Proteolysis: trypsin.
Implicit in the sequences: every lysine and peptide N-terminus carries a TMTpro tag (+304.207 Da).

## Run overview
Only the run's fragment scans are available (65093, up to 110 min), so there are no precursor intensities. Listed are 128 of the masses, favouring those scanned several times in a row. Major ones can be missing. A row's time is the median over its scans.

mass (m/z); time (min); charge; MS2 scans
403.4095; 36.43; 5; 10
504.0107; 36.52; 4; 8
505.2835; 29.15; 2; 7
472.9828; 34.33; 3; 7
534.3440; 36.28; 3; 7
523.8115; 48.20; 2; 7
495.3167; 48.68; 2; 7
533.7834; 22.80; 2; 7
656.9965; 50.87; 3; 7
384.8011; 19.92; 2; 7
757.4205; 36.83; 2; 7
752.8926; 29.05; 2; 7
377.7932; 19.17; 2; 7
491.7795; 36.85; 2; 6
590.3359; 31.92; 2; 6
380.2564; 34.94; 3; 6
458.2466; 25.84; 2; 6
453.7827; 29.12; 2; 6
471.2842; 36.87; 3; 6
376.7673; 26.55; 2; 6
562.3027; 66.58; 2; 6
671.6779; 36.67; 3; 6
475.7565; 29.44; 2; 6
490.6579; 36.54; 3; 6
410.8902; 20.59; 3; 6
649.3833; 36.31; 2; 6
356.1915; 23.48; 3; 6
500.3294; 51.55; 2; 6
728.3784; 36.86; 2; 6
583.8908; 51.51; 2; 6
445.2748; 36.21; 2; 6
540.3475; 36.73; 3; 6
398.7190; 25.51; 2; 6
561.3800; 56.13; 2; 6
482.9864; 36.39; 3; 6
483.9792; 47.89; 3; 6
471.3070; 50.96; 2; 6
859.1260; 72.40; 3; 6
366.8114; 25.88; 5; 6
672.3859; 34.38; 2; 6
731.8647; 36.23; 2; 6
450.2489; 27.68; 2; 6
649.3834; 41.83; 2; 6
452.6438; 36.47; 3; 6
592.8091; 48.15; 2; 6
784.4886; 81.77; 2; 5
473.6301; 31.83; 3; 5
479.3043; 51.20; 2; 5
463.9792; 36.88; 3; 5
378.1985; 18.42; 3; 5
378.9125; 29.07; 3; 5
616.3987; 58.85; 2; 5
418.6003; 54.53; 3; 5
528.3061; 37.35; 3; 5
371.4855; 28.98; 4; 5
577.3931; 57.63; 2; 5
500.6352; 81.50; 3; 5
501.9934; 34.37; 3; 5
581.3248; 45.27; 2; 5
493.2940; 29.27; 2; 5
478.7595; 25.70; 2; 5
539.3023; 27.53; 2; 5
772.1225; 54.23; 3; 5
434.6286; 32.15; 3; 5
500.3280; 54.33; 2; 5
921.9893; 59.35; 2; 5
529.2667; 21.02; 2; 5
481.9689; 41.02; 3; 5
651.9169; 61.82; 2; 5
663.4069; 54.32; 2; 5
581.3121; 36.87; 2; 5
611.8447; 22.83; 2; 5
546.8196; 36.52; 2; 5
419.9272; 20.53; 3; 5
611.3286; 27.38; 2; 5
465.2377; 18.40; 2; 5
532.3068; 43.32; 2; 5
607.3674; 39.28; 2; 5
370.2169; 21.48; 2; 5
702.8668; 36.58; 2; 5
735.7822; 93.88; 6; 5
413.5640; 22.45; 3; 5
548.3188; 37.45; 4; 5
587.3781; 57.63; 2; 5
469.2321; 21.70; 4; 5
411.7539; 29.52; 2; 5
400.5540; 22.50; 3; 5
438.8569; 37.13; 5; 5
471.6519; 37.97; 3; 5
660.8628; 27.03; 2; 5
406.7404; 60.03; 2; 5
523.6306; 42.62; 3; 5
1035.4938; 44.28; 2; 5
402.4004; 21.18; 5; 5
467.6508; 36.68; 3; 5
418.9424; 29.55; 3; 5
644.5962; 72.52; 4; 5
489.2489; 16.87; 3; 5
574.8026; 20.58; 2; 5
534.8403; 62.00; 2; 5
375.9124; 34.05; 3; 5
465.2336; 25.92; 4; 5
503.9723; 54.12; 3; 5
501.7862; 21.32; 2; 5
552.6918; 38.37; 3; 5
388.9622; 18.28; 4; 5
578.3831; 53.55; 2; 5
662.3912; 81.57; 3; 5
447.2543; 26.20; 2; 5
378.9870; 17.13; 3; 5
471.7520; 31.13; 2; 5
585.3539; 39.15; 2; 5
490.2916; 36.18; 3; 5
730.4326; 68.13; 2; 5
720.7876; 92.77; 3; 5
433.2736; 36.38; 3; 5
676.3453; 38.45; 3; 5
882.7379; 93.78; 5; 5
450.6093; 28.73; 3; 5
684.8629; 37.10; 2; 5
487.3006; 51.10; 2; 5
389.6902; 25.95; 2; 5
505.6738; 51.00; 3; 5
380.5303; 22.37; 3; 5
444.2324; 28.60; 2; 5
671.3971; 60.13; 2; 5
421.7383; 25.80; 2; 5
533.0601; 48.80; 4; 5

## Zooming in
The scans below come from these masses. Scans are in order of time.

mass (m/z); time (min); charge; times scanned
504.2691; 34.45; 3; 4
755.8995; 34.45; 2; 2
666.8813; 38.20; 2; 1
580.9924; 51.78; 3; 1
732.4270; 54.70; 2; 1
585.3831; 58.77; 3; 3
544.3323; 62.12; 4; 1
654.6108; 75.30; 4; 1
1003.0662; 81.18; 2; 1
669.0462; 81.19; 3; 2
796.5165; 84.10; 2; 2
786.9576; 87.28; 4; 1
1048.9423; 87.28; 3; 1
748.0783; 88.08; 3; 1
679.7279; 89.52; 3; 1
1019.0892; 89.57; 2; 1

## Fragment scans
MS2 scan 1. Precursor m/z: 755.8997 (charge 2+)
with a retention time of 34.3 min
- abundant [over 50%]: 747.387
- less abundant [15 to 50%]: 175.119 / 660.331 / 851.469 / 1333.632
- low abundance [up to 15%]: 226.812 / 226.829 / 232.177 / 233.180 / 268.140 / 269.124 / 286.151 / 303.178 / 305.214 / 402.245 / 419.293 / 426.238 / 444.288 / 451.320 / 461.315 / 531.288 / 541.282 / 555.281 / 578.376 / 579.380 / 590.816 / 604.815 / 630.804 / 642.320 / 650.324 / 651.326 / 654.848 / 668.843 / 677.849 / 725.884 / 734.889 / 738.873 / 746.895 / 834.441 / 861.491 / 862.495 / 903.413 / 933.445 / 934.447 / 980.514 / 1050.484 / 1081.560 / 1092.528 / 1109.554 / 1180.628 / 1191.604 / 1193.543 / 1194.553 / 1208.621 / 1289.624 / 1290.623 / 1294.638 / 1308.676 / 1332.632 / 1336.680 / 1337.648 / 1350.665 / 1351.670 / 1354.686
Peak identities:
m/z 175.12: y1 +R
m/z 303.18: y2 +Q
m/z 402.25: y3 +V
m/z 531.29: y4 +E
m/z 660.33: y5 +E
m/z 903.41: y7 +QD
m/z 1050.48: y8 +F
m/z 461.32: b1 +R
m/z 851.47: b4 +FQD
m/z 426.24: b4^2+
m/z 980.51: b5 +E
m/z 1109.55: b6 +E
m/z 555.28: b6^2+
m/z 1208.62: b7 +V
m/z 604.82: b7^2+
m/z 1336.68: b8 +Q
m/z 668.84: b8^2+
m/z 286.15: y2-NH3
m/z 642.32: y5-H2O
m/z 834.44: b4-NH3
m/z 1092.53: b6-NH3
m/z 1191.60: b7-NH3
m/z 1081.56: a6
m/z 1180.63: a7
m/z 746.90: p-H2O^2+
m/z 747.39: p-NH3^2+
m/z 305.21: whole tag
Possible peptides:
1. RFQDEEVQR (99%)

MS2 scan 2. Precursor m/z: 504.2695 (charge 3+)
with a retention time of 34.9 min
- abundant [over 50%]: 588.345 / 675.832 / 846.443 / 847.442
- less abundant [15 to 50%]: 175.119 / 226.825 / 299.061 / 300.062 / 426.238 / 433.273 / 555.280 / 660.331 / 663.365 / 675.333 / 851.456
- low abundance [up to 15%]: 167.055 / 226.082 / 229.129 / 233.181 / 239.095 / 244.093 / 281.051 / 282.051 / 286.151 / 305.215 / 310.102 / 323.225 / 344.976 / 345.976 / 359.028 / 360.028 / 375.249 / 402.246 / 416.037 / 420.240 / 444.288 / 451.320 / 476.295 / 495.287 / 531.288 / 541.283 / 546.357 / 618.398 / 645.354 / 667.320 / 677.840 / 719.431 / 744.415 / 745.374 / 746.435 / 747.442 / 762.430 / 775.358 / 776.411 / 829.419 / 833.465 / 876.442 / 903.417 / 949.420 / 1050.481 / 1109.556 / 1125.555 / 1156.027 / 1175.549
Same neutral mass as scan 1, at another charge. Shared peaks include scan 1's b6, b6^2+, y1, y3, y4, y5, y7 and y8.
Peak identities:
m/z 175.12: y1 +R
m/z 402.25: y3 +VQ
m/z 531.29: y4 +E
m/z 660.33: y5 +E
m/z 775.36: y6 +D
m/z 903.42: y7 +Q
m/z 1050.48: y8 +F
m/z 426.24: b4^2+
m/z 1109.56: b6 +EE
m/z 555.28: b6^2+
m/z 286.15: y2-NH3
m/z 833.47: b4-H2O
m/z 305.22: whole tag
Possible peptides:
1. RFQDEEVQR (99%)

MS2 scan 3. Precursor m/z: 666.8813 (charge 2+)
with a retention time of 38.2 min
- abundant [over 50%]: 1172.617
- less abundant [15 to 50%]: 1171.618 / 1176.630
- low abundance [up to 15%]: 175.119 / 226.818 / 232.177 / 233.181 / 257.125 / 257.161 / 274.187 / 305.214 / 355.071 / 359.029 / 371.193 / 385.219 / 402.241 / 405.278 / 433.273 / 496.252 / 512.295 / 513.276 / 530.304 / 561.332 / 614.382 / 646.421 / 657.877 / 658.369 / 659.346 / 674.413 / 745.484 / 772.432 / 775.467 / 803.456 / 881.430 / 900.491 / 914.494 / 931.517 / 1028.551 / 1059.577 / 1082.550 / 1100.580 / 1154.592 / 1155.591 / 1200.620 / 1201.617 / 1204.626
Peak identities:
m/z 175.12: y1 +R
m/z 274.19: y2 +V
m/z 402.24: y3 +Q
m/z 530.30: y4 +Q
m/z 659.35: y5 +E
m/z 772.43: y6 +L
m/z 900.49: y7 +Q
m/z 433.27: b1 +Q
m/z 561.33: b2 +Q
m/z 674.41: b3 +L
m/z 803.46: b4 +E
m/z 931.52: b5 +Q
m/z 1059.58: b6 +Q
m/z 257.16: y2-NH3
m/z 385.22: y3-NH3
m/z 512.30: y4-H2O
m/z 513.28: y4-NH3
m/z 914.49: b5-NH3
m/z 405.28: a1
m/z 646.42: a3
m/z 775.47: a4
m/z 657.88: p-H2O^2+
m/z 658.37: p-NH3^2+
m/z 371.19: int. QLE
m/z 305.21: whole tag
Possible peptides:
1. QQLEQQVR (99%)

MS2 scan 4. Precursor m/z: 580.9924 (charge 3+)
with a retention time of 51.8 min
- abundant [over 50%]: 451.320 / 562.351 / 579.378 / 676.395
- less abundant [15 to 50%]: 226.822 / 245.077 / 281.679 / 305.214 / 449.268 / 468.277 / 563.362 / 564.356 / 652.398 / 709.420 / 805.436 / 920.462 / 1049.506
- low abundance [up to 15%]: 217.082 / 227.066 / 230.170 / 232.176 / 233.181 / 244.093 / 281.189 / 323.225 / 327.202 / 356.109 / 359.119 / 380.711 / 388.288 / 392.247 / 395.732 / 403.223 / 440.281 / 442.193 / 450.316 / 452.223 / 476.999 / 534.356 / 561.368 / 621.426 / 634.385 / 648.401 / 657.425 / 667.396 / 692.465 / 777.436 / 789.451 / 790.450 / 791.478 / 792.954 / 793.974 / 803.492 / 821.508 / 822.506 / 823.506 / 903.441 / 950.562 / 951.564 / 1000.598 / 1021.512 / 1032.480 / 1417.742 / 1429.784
Peak identities:
m/z 451.32: y1 +K
m/z 579.38: y2 +Q
m/z 692.47: y3 +I
m/z 821.51: y4 +E
m/z 392.25: b1 +S
m/z 449.27: b2 +G
m/z 562.35: b3 +L
m/z 676.40: b4 +N
m/z 805.44: b5 +E
m/z 920.46: b6 +D
m/z 1049.51: b7 +E
m/z 561.37: y2-H2O
m/z 281.68: y2-NH3^2+
m/z 803.49: y4-H2O
m/z 903.44: b6-NH3
m/z 1032.48: b7-NH3
m/z 534.36: a3
m/z 648.40: a4
m/z 1021.51: a7
m/z 217.08: int. ED-CO
m/z 227.07: int. ED-H2O
m/z 244.09: int. NE
m/z 245.08: int. ED
m/z 359.12: int. NED
m/z 305.21: whole tag
Possible peptides:
1. SGLNEDEIQK (99%)

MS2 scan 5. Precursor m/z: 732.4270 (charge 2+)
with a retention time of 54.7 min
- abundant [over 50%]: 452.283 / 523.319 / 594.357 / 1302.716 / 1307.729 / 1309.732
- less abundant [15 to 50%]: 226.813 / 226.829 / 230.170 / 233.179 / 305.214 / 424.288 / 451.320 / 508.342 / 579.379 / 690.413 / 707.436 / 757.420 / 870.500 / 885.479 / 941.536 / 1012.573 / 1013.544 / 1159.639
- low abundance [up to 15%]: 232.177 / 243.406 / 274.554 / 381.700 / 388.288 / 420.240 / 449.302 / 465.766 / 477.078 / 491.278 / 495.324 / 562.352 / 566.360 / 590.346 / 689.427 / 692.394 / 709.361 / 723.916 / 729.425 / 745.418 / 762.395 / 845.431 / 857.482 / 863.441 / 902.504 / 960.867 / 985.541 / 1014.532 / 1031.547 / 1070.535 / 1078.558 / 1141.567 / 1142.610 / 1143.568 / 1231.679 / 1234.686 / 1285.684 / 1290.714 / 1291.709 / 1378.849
Peak identities:
m/z 451.32: y1 +K
m/z 579.38: y2 +Q
m/z 707.44: y3 +Q
m/z 870.50: y4 +Y
m/z 941.54: y5 +A
m/z 1012.57: y6 +A
m/z 452.28: b1 +F
m/z 523.32: b2 +A
m/z 594.36: b3 +A
m/z 757.42: b4 +Y
m/z 885.48: b5 +Q
m/z 1013.54: b6 +Q
m/z 562.35: y2-NH3
m/z 689.43: y3-H2O
m/z 690.41: y3-NH3
m/z 424.29: a1
m/z 495.32: a2
m/z 566.36: a3
m/z 729.43: a4
m/z 857.48: a5
m/z 985.54: a6
m/z 723.92: p-NH3^2+
m/z 305.21: whole tag
Possible peptides:
1. FAAYQQK (99%)

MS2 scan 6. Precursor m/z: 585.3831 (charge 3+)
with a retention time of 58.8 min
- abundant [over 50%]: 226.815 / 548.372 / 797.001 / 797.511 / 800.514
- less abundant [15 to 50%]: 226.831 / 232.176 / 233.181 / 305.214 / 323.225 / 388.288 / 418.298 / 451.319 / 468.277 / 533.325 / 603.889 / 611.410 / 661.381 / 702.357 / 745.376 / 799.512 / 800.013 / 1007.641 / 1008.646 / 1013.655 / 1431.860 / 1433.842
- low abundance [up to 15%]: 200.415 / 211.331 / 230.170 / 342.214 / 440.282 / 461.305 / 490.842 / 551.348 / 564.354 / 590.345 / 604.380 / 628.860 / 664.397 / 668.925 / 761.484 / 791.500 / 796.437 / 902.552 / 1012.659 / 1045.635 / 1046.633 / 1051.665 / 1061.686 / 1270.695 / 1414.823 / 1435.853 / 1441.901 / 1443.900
Peak identities:
m/z 451.32: y1 +K
m/z 548.37: y2 +P
m/z 490.84: y3^2+ +K
m/z 611.41: y6^2+ +AGL
m/z 668.93: y7^2+ +D
m/z 418.30: b1 +L
m/z 533.33: b2 +D
m/z 661.38: b4 +AG
m/z 603.89: b6^2+ +LK
m/z 305.21: whole tag
Possible peptides:
1. LDAGLKPK (98%)

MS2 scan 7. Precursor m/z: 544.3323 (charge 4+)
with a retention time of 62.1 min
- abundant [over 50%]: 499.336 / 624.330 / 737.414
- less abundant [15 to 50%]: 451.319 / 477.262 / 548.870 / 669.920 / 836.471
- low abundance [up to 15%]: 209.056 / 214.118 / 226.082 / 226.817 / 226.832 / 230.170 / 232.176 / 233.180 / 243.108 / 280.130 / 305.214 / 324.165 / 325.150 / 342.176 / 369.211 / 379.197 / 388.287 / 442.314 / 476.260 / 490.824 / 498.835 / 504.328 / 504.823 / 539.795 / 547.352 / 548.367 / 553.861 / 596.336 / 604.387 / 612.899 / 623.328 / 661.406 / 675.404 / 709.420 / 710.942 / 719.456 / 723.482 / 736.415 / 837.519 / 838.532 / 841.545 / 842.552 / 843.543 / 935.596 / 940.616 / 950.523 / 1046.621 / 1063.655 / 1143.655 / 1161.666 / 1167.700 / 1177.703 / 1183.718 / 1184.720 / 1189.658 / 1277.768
Peak identities:
m/z 451.32: y1 +K
m/z 442.31: y2^2+ +K
m/z 499.34: y3^2+ +N
m/z 548.87: y4^2+ +V
m/z 612.90: y5^2+ +Q
m/z 669.92: y6^2+ +N
m/z 719.46: y7^2+ +V
m/z 477.26: b2 +GD
m/z 624.33: b3 +F
m/z 737.41: b4 +I
m/z 950.52: b6 +VN
m/z 490.82: y3-NH3^2+
m/z 604.39: y5-NH3^2+
m/z 661.41: y6-NH3^2+
m/z 710.94: y7-NH3^2+
m/z 596.34: a3
m/z 709.42: a4
m/z 214.12: int. VN
m/z 243.11: int. NQ
m/z 342.18: int. VNQ
m/z 547.35: int. NK
m/z 305.21: whole tag
Possible peptides:
1. GDFIVNQVNKK (99%)

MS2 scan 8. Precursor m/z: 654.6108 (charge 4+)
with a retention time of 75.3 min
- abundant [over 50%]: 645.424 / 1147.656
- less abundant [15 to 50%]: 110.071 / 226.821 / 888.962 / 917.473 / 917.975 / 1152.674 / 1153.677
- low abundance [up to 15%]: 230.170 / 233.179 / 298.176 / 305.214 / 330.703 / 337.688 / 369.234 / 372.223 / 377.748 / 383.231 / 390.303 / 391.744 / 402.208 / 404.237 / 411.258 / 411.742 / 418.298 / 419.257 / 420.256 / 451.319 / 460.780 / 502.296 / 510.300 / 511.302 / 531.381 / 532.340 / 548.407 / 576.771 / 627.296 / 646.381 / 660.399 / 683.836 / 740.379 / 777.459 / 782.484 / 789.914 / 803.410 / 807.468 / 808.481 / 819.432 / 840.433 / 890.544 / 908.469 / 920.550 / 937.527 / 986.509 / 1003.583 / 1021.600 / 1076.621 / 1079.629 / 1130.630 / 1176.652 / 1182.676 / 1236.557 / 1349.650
Peak identities:
m/z 337.69: y5^2+
m/z 803.41: y6 +E
m/z 402.21: y6^2+
m/z 576.77: y9^2+ +SFD
m/z 627.30: y10^2+ +T
m/z 683.84: y11^2+ +I
m/z 740.38: y12^2+ +L
m/z 789.91: y13^2+ +V
m/z 840.43: y14^2+ +T
m/z 888.96: y15^2+ +P
m/z 917.47: y16^2+ +G
m/z 418.30: b1 +L
m/z 531.38: b2 +L
m/z 645.42: b3 +N
m/z 782.48: b4 +H
m/z 391.74: b4^2+
m/z 420.26: b5^2+ +G
m/z 1236.56: y10-NH3
m/z 1349.65: y11-NH3
m/z 908.47: y16-H2O^2+
m/z 383.23: b4-NH3^2+
m/z 411.74: b5-NH3^2+
m/z 510.30: b7-H2O^2+
m/z 390.30: a1
m/z 298.18: int. PTV
m/z 411.26: int. PTVL
m/z 110.07: Imm-H
m/z 305.21: whole tag
m/z 917.98: y16^2+ isotope
Possible peptides:
1. LLNHGPTVLITSFDEQSQRR (99%)
Another precursor seems to contribute: NIQFITLR [z=2] - b2 532.34, b3 660.40, y6 777.46, b4 807.47, y7 890.54, b5 920.55, b6 1021.60

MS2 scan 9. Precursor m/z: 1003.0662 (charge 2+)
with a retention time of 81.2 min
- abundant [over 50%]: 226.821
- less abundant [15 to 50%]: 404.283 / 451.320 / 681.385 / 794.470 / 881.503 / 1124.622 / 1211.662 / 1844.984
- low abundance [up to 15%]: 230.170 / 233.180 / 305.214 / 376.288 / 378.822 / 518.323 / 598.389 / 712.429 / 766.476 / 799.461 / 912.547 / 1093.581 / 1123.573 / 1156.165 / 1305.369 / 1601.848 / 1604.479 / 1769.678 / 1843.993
Peak identities:
m/z 451.32: y1 +K
m/z 598.39: y2 +F
m/z 712.43: y3 +N
m/z 799.46: y4 +S
m/z 912.55: y5 +L
m/z 1124.62: y7 +PD
m/z 1211.66: y8 +S
m/z 1601.85: y11 +NYL
m/z 404.28: b1 +V
m/z 518.32: b2 +N
m/z 681.39: b3 +Y
m/z 794.47: b4 +L
m/z 881.50: b5 +S
m/z 1093.58: b7 +PD
m/z 376.29: a1
m/z 766.48: a4
m/z 305.21: whole tag
Possible peptides:
1. VNYLSPDLSNFK (99%)

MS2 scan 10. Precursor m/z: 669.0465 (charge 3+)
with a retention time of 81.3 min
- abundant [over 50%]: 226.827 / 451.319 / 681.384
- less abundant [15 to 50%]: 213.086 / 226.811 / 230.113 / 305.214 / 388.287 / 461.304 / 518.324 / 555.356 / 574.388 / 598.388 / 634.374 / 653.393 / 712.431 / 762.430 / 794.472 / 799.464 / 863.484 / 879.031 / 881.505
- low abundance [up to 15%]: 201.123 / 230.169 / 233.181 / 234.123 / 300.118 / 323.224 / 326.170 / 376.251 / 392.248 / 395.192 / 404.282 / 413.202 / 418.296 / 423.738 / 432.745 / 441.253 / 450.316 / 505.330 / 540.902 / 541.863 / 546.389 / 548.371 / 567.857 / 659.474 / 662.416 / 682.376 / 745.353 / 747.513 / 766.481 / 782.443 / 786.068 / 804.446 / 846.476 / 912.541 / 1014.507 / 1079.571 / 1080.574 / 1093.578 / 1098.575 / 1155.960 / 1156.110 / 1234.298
The same neutral mass as scan 9, at another charge and at about the same time. The peaks in common include scan 9's b4, b5, b7, y1, y2, y3, y4 and y5.
Peak identities:
m/z 451.32: y1 +K
m/z 598.39: y2 +F
m/z 712.43: y3 +N
m/z 799.46: y4 +S
m/z 912.54: y5 +L
m/z 404.28: b1 +V
m/z 518.32: b2 +N
m/z 681.38: b3 +Y
m/z 794.47: b4 +L
m/z 881.51: b5 +S
m/z 1093.58: b7 +PD
m/z 782.44: y4-NH3
m/z 653.39: a3
m/z 766.48: a4
m/z 300.12: int. SPD
m/z 326.17: int. PDL
m/z 413.20: int. LSPD
m/z 305.21: whole tag
Possible peptides:
1. VNYLSPDLSNFK (99%)

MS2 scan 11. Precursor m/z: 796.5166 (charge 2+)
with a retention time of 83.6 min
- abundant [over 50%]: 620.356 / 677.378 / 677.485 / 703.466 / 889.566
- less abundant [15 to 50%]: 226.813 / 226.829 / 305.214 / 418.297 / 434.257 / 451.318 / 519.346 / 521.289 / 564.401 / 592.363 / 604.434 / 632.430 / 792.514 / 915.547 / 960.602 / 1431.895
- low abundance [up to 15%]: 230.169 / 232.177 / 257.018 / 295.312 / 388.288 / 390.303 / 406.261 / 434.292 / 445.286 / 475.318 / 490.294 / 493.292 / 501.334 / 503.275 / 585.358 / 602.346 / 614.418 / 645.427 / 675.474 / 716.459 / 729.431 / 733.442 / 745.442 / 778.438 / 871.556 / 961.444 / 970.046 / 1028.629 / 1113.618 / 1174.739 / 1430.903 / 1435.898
Peak identities:
m/z 451.32: y1 +K
m/z 564.40: y2 +L
m/z 677.49: y3 +L
m/z 792.51: y4 +N(+0.98)
m/z 889.57: y5 +P
m/z 445.29: y5^2+
m/z 960.60: y6 +A
m/z 1174.74: y8 +TI
m/z 418.30: b1 +L
m/z 519.35: b2 +T
m/z 632.43: b3 +I
m/z 703.47: b4 +A
m/z 915.55: b6 +PN(+0.98)
m/z 1028.63: b7 +L
m/z 434.29: y1-NH3
m/z 501.33: b2-H2O
m/z 614.42: b3-H2O
m/z 390.30: a1
m/z 604.43: a3
m/z 675.47: a4
m/z 305.21: whole tag
Possible peptides:
1. LTIAPN(+0.98)LLK (99%)

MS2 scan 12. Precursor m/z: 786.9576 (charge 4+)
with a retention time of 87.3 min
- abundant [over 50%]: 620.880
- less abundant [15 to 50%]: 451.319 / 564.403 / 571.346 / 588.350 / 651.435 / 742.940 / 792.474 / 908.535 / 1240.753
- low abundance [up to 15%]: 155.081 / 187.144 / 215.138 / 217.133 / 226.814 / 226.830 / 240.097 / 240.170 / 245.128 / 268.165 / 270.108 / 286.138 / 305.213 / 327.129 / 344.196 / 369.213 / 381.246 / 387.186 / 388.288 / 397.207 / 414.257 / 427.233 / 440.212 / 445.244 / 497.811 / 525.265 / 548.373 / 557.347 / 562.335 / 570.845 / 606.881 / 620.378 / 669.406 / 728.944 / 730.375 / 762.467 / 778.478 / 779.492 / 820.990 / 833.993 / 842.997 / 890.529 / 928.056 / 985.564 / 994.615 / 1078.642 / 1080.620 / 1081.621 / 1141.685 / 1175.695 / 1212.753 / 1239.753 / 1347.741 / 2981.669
Peak identities:
m/z 451.32: y1 +K
m/z 564.40: y2 +L
m/z 651.44: y3 +S
m/z 779.49: y4 +Q
m/z 908.54: y5 +E
m/z 1078.64: y7 +GI
m/z 1175.70: y8 +P
m/z 588.35: y8^2+
m/z 1347.74: y10 +GD
m/z 994.62: b4
m/z 497.81: b4^2+
m/z 1141.69: b5 +F
m/z 571.35: b5^2+
m/z 1240.75: b6 +V
m/z 620.88: b6^2+
m/z 669.41: b7^2+ +P
m/z 742.94: b8^2+ +F
m/z 792.47: b9^2+ +V
m/z 843.00: b10^2+ +T
m/z 928.06: b12^2+ +LG
m/z 985.56: b13^2+ +D
m/z 762.47: y4-NH3
m/z 381.25: y4-H2O^2+
m/z 890.53: y5-H2O
m/z 562.34: b5-H2O^2+
m/z 833.99: b10-H2O^2+
m/z 1212.75: a6
m/z 155.08: int. PG
m/z 187.14: int. TL-CO
m/z 215.14: int. TL
m/z 217.13: int. PF-CO
m/z 245.13: int. PF
m/z 268.17: int. PGI
m/z 270.11: int. GDP
m/z 286.14: int. LGD
m/z 327.13: int. GDPG
m/z 344.20: int. FVP
m/z 387.19: int. TLGD
m/z 397.21: int. PGIE
m/z 445.24: int. PFVT
m/z 525.27: int. PGIEQ
m/z 305.21: whole tag
Possible peptides:
1. KEGAFVPFVTLGDPGIEQSLK (99%)

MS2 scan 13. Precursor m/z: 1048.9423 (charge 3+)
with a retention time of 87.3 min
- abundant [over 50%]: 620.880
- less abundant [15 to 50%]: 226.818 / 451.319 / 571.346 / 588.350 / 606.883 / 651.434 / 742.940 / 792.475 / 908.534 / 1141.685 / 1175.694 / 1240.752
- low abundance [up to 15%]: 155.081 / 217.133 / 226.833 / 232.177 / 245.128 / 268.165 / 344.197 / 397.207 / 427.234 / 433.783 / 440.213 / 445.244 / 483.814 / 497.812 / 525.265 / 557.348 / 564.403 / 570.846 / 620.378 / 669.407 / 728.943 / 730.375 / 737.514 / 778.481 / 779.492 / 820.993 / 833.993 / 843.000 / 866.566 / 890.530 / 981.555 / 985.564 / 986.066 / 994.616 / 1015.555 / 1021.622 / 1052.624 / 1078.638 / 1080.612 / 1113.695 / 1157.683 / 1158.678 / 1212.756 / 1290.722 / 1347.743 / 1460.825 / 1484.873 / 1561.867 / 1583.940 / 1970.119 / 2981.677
Same neutral mass as scan 12, in a different charge state and at about the same time. Recurring here: that scan's y2, y3, y4, y5, y7, y8, y8^2+ and y10.
Peak identities:
m/z 451.32: y1 +K
m/z 564.40: y2 +L
m/z 651.43: y3 +S
m/z 779.49: y4 +Q
m/z 908.53: y5 +E
m/z 1021.62: y6 +I
m/z 1078.64: y7 +G
m/z 1175.69: y8 +P
m/z 588.35: y8^2+
m/z 1290.72: y9 +D
m/z 1347.74: y10 +G
m/z 1460.83: y11 +L
m/z 1561.87: y12 +T
m/z 737.51: b1 +K
m/z 866.57: b2 +E
m/z 433.78: b2^2+
m/z 994.62: b4 +GA
m/z 497.81: b4^2+
m/z 1141.69: b5 +F
m/z 571.35: b5^2+
m/z 1240.75: b6 +V
m/z 620.88: b6^2+
m/z 669.41: b7^2+ +P
m/z 1484.87: b8 +F
m/z 742.94: b8^2+
m/z 1583.94: b9 +V
m/z 792.48: b9^2+
m/z 843.00: b10^2+ +T
m/z 1970.12: b13 +LGD
m/z 985.56: b13^2+
m/z 890.53: y5-H2O
m/z 1157.68: y8-H2O
m/z 833.99: b10-H2O^2+
m/z 1113.70: a5
m/z 1212.76: a6
m/z 155.08: int. PG
m/z 217.13: int. PF-CO
m/z 245.13: int. PF
m/z 268.17: int. PGI
m/z 344.20: int. FVP
m/z 397.21: int. PGIE
m/z 445.24: int. PFVT
m/z 525.27: int. PGIEQ
m/z 986.07: b13^2+ isotope
m/z 1158.68: y8-H2O isotope
Possible peptides:
1. KEGAFVPFVTLGDPGIEQSLK (99%)

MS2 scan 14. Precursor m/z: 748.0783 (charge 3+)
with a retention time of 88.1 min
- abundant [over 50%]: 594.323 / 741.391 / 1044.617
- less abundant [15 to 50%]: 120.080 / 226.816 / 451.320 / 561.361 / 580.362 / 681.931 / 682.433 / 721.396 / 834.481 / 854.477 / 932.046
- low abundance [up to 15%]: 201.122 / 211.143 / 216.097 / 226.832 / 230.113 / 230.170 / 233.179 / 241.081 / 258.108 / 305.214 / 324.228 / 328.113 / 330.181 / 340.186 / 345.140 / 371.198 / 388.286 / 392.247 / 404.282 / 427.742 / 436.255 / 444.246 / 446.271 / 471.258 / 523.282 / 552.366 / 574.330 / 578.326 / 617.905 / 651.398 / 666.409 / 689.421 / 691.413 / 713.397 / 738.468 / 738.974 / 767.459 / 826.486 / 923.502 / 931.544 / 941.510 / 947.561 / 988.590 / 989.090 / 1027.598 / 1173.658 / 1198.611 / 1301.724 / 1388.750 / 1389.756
Peak identities:
m/z 446.27: y4
m/z 574.33: y5 +Q
m/z 721.40: y6 +F
m/z 834.48: y7 +L
m/z 947.56: y8 +I
m/z 1044.62: y9 +P
m/z 1173.66: y10 +E
m/z 1301.72: y11 +Q
m/z 1388.75: y12 +S
m/z 392.25: b1 +S
m/z 523.28: b2 +M
m/z 594.32: b3 +A
m/z 741.39: b4 +F
m/z 854.48: b5 +I
m/z 941.51: b6 +S
m/z 1198.61: b8 +QE
m/z 1027.60: y9-NH3
m/z 578.33: y10-H2O^2+
m/z 923.50: b6-H2O
m/z 713.40: a4
m/z 201.12: int. IS
m/z 211.14: int. PI
m/z 216.10: int. SQ
m/z 230.11: int. QE-CO
m/z 258.11: int. QE
m/z 324.23: int. PIL
m/z 340.19: int. EPI
m/z 345.14: int. SQE
m/z 120.08: Imm-F
m/z 305.21: whole tag
m/z 1389.76: y12 isotope
Possible peptides:
1. SMAFISQEPILFQGTLR (99%)

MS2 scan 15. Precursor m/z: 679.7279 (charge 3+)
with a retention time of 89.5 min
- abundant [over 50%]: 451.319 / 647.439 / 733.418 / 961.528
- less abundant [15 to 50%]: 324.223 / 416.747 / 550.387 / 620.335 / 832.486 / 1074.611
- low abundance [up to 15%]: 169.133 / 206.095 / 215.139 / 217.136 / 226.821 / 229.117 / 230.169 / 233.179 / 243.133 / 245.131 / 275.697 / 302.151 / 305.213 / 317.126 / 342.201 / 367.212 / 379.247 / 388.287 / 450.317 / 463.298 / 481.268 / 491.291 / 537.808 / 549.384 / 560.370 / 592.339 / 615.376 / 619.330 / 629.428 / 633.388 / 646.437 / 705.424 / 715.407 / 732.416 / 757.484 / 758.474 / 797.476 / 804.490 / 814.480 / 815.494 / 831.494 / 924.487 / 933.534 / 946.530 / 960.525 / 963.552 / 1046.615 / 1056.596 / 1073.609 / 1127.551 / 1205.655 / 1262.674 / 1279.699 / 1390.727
Peak identities:
m/z 451.32: y1 +K
m/z 550.39: y2 +V
m/z 275.70: y2^2+
m/z 647.44: y3 +P
m/z 324.22: y3^2+
m/z 963.55: y6 +MGQ
m/z 491.29: b1 +W
m/z 620.34: b2 +E
m/z 733.42: b3 +L
m/z 832.49: b4 +V
m/z 961.53: b5 +E
m/z 1074.61: b6 +L
m/z 1205.66: b7 +M
m/z 1262.67: b8 +G
m/z 1390.73: b9 +Q
m/z 629.43: y3-H2O
m/z 757.48: y4-H2O
m/z 758.47: y4-NH3
m/z 815.49: y5-NH3
m/z 946.53: y6-NH3
m/z 715.41: b3-H2O
m/z 814.48: b4-H2O
m/z 1056.60: b6-H2O
m/z 463.30: a1
m/z 592.34: a2
m/z 705.42: a3
m/z 804.49: a4
m/z 933.53: a5
m/z 1046.62: a6
m/z 215.14: int. EL-CO
m/z 217.14: int. LM-CO
m/z 229.12: int. VE
m/z 243.13: int. EL
m/z 245.13: int. LM
m/z 302.15: int. LMG
m/z 317.13: int. MGQ
m/z 342.20: int. ELV
m/z 305.21: whole tag
Possible peptides:
1. WELVELMGQPVK (99%)

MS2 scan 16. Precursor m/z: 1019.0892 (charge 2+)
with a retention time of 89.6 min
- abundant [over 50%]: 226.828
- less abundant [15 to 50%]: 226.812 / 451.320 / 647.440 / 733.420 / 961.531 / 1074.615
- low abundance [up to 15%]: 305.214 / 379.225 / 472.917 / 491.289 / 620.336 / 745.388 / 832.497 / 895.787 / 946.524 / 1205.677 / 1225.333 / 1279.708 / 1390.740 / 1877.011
The same neutral mass as scan 15, at another charge and at about the same time. Shared peaks include that scan's b1, b2, b3, b5, b6, b9, y1 and y3.
Peak identities:
m/z 451.32: y1 +K
m/z 647.44: y3 +PV
m/z 491.29: b1 +W
m/z 620.34: b2 +E
m/z 733.42: b3 +L
m/z 961.53: b5 +VE
m/z 1074.62: b6 +L
m/z 1390.74: b9 +MGQ
m/z 305.21: whole tag
Possible peptides:
1. WELVELMGQPVK (99%)

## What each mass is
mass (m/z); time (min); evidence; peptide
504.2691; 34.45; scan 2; RFQDEEVQR
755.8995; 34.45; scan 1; RFQDEEVQR
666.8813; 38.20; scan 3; QQLEQQVR
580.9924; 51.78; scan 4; SGLNEDEIQK
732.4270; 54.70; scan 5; FAAYQQK
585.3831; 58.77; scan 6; LDAGLKPK
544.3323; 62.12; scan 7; GDFIVNQVNKK
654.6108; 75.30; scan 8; LLNHGPTVLITSFDEQSQRR
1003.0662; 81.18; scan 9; VNYLSPDLSNFK
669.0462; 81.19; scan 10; VNYLSPDLSNFK
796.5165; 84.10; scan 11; LTIAPN(+0.98)LLK
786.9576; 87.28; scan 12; KEGAFVPFVTLGDPGIEQSLK
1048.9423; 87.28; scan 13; KEGAFVPFVTLGDPGIEQSLK
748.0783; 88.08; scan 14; SMAFISQEPILFQGTLR
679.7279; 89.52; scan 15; WELVELMGQPVK
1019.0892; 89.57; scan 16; WELVELMGQPVK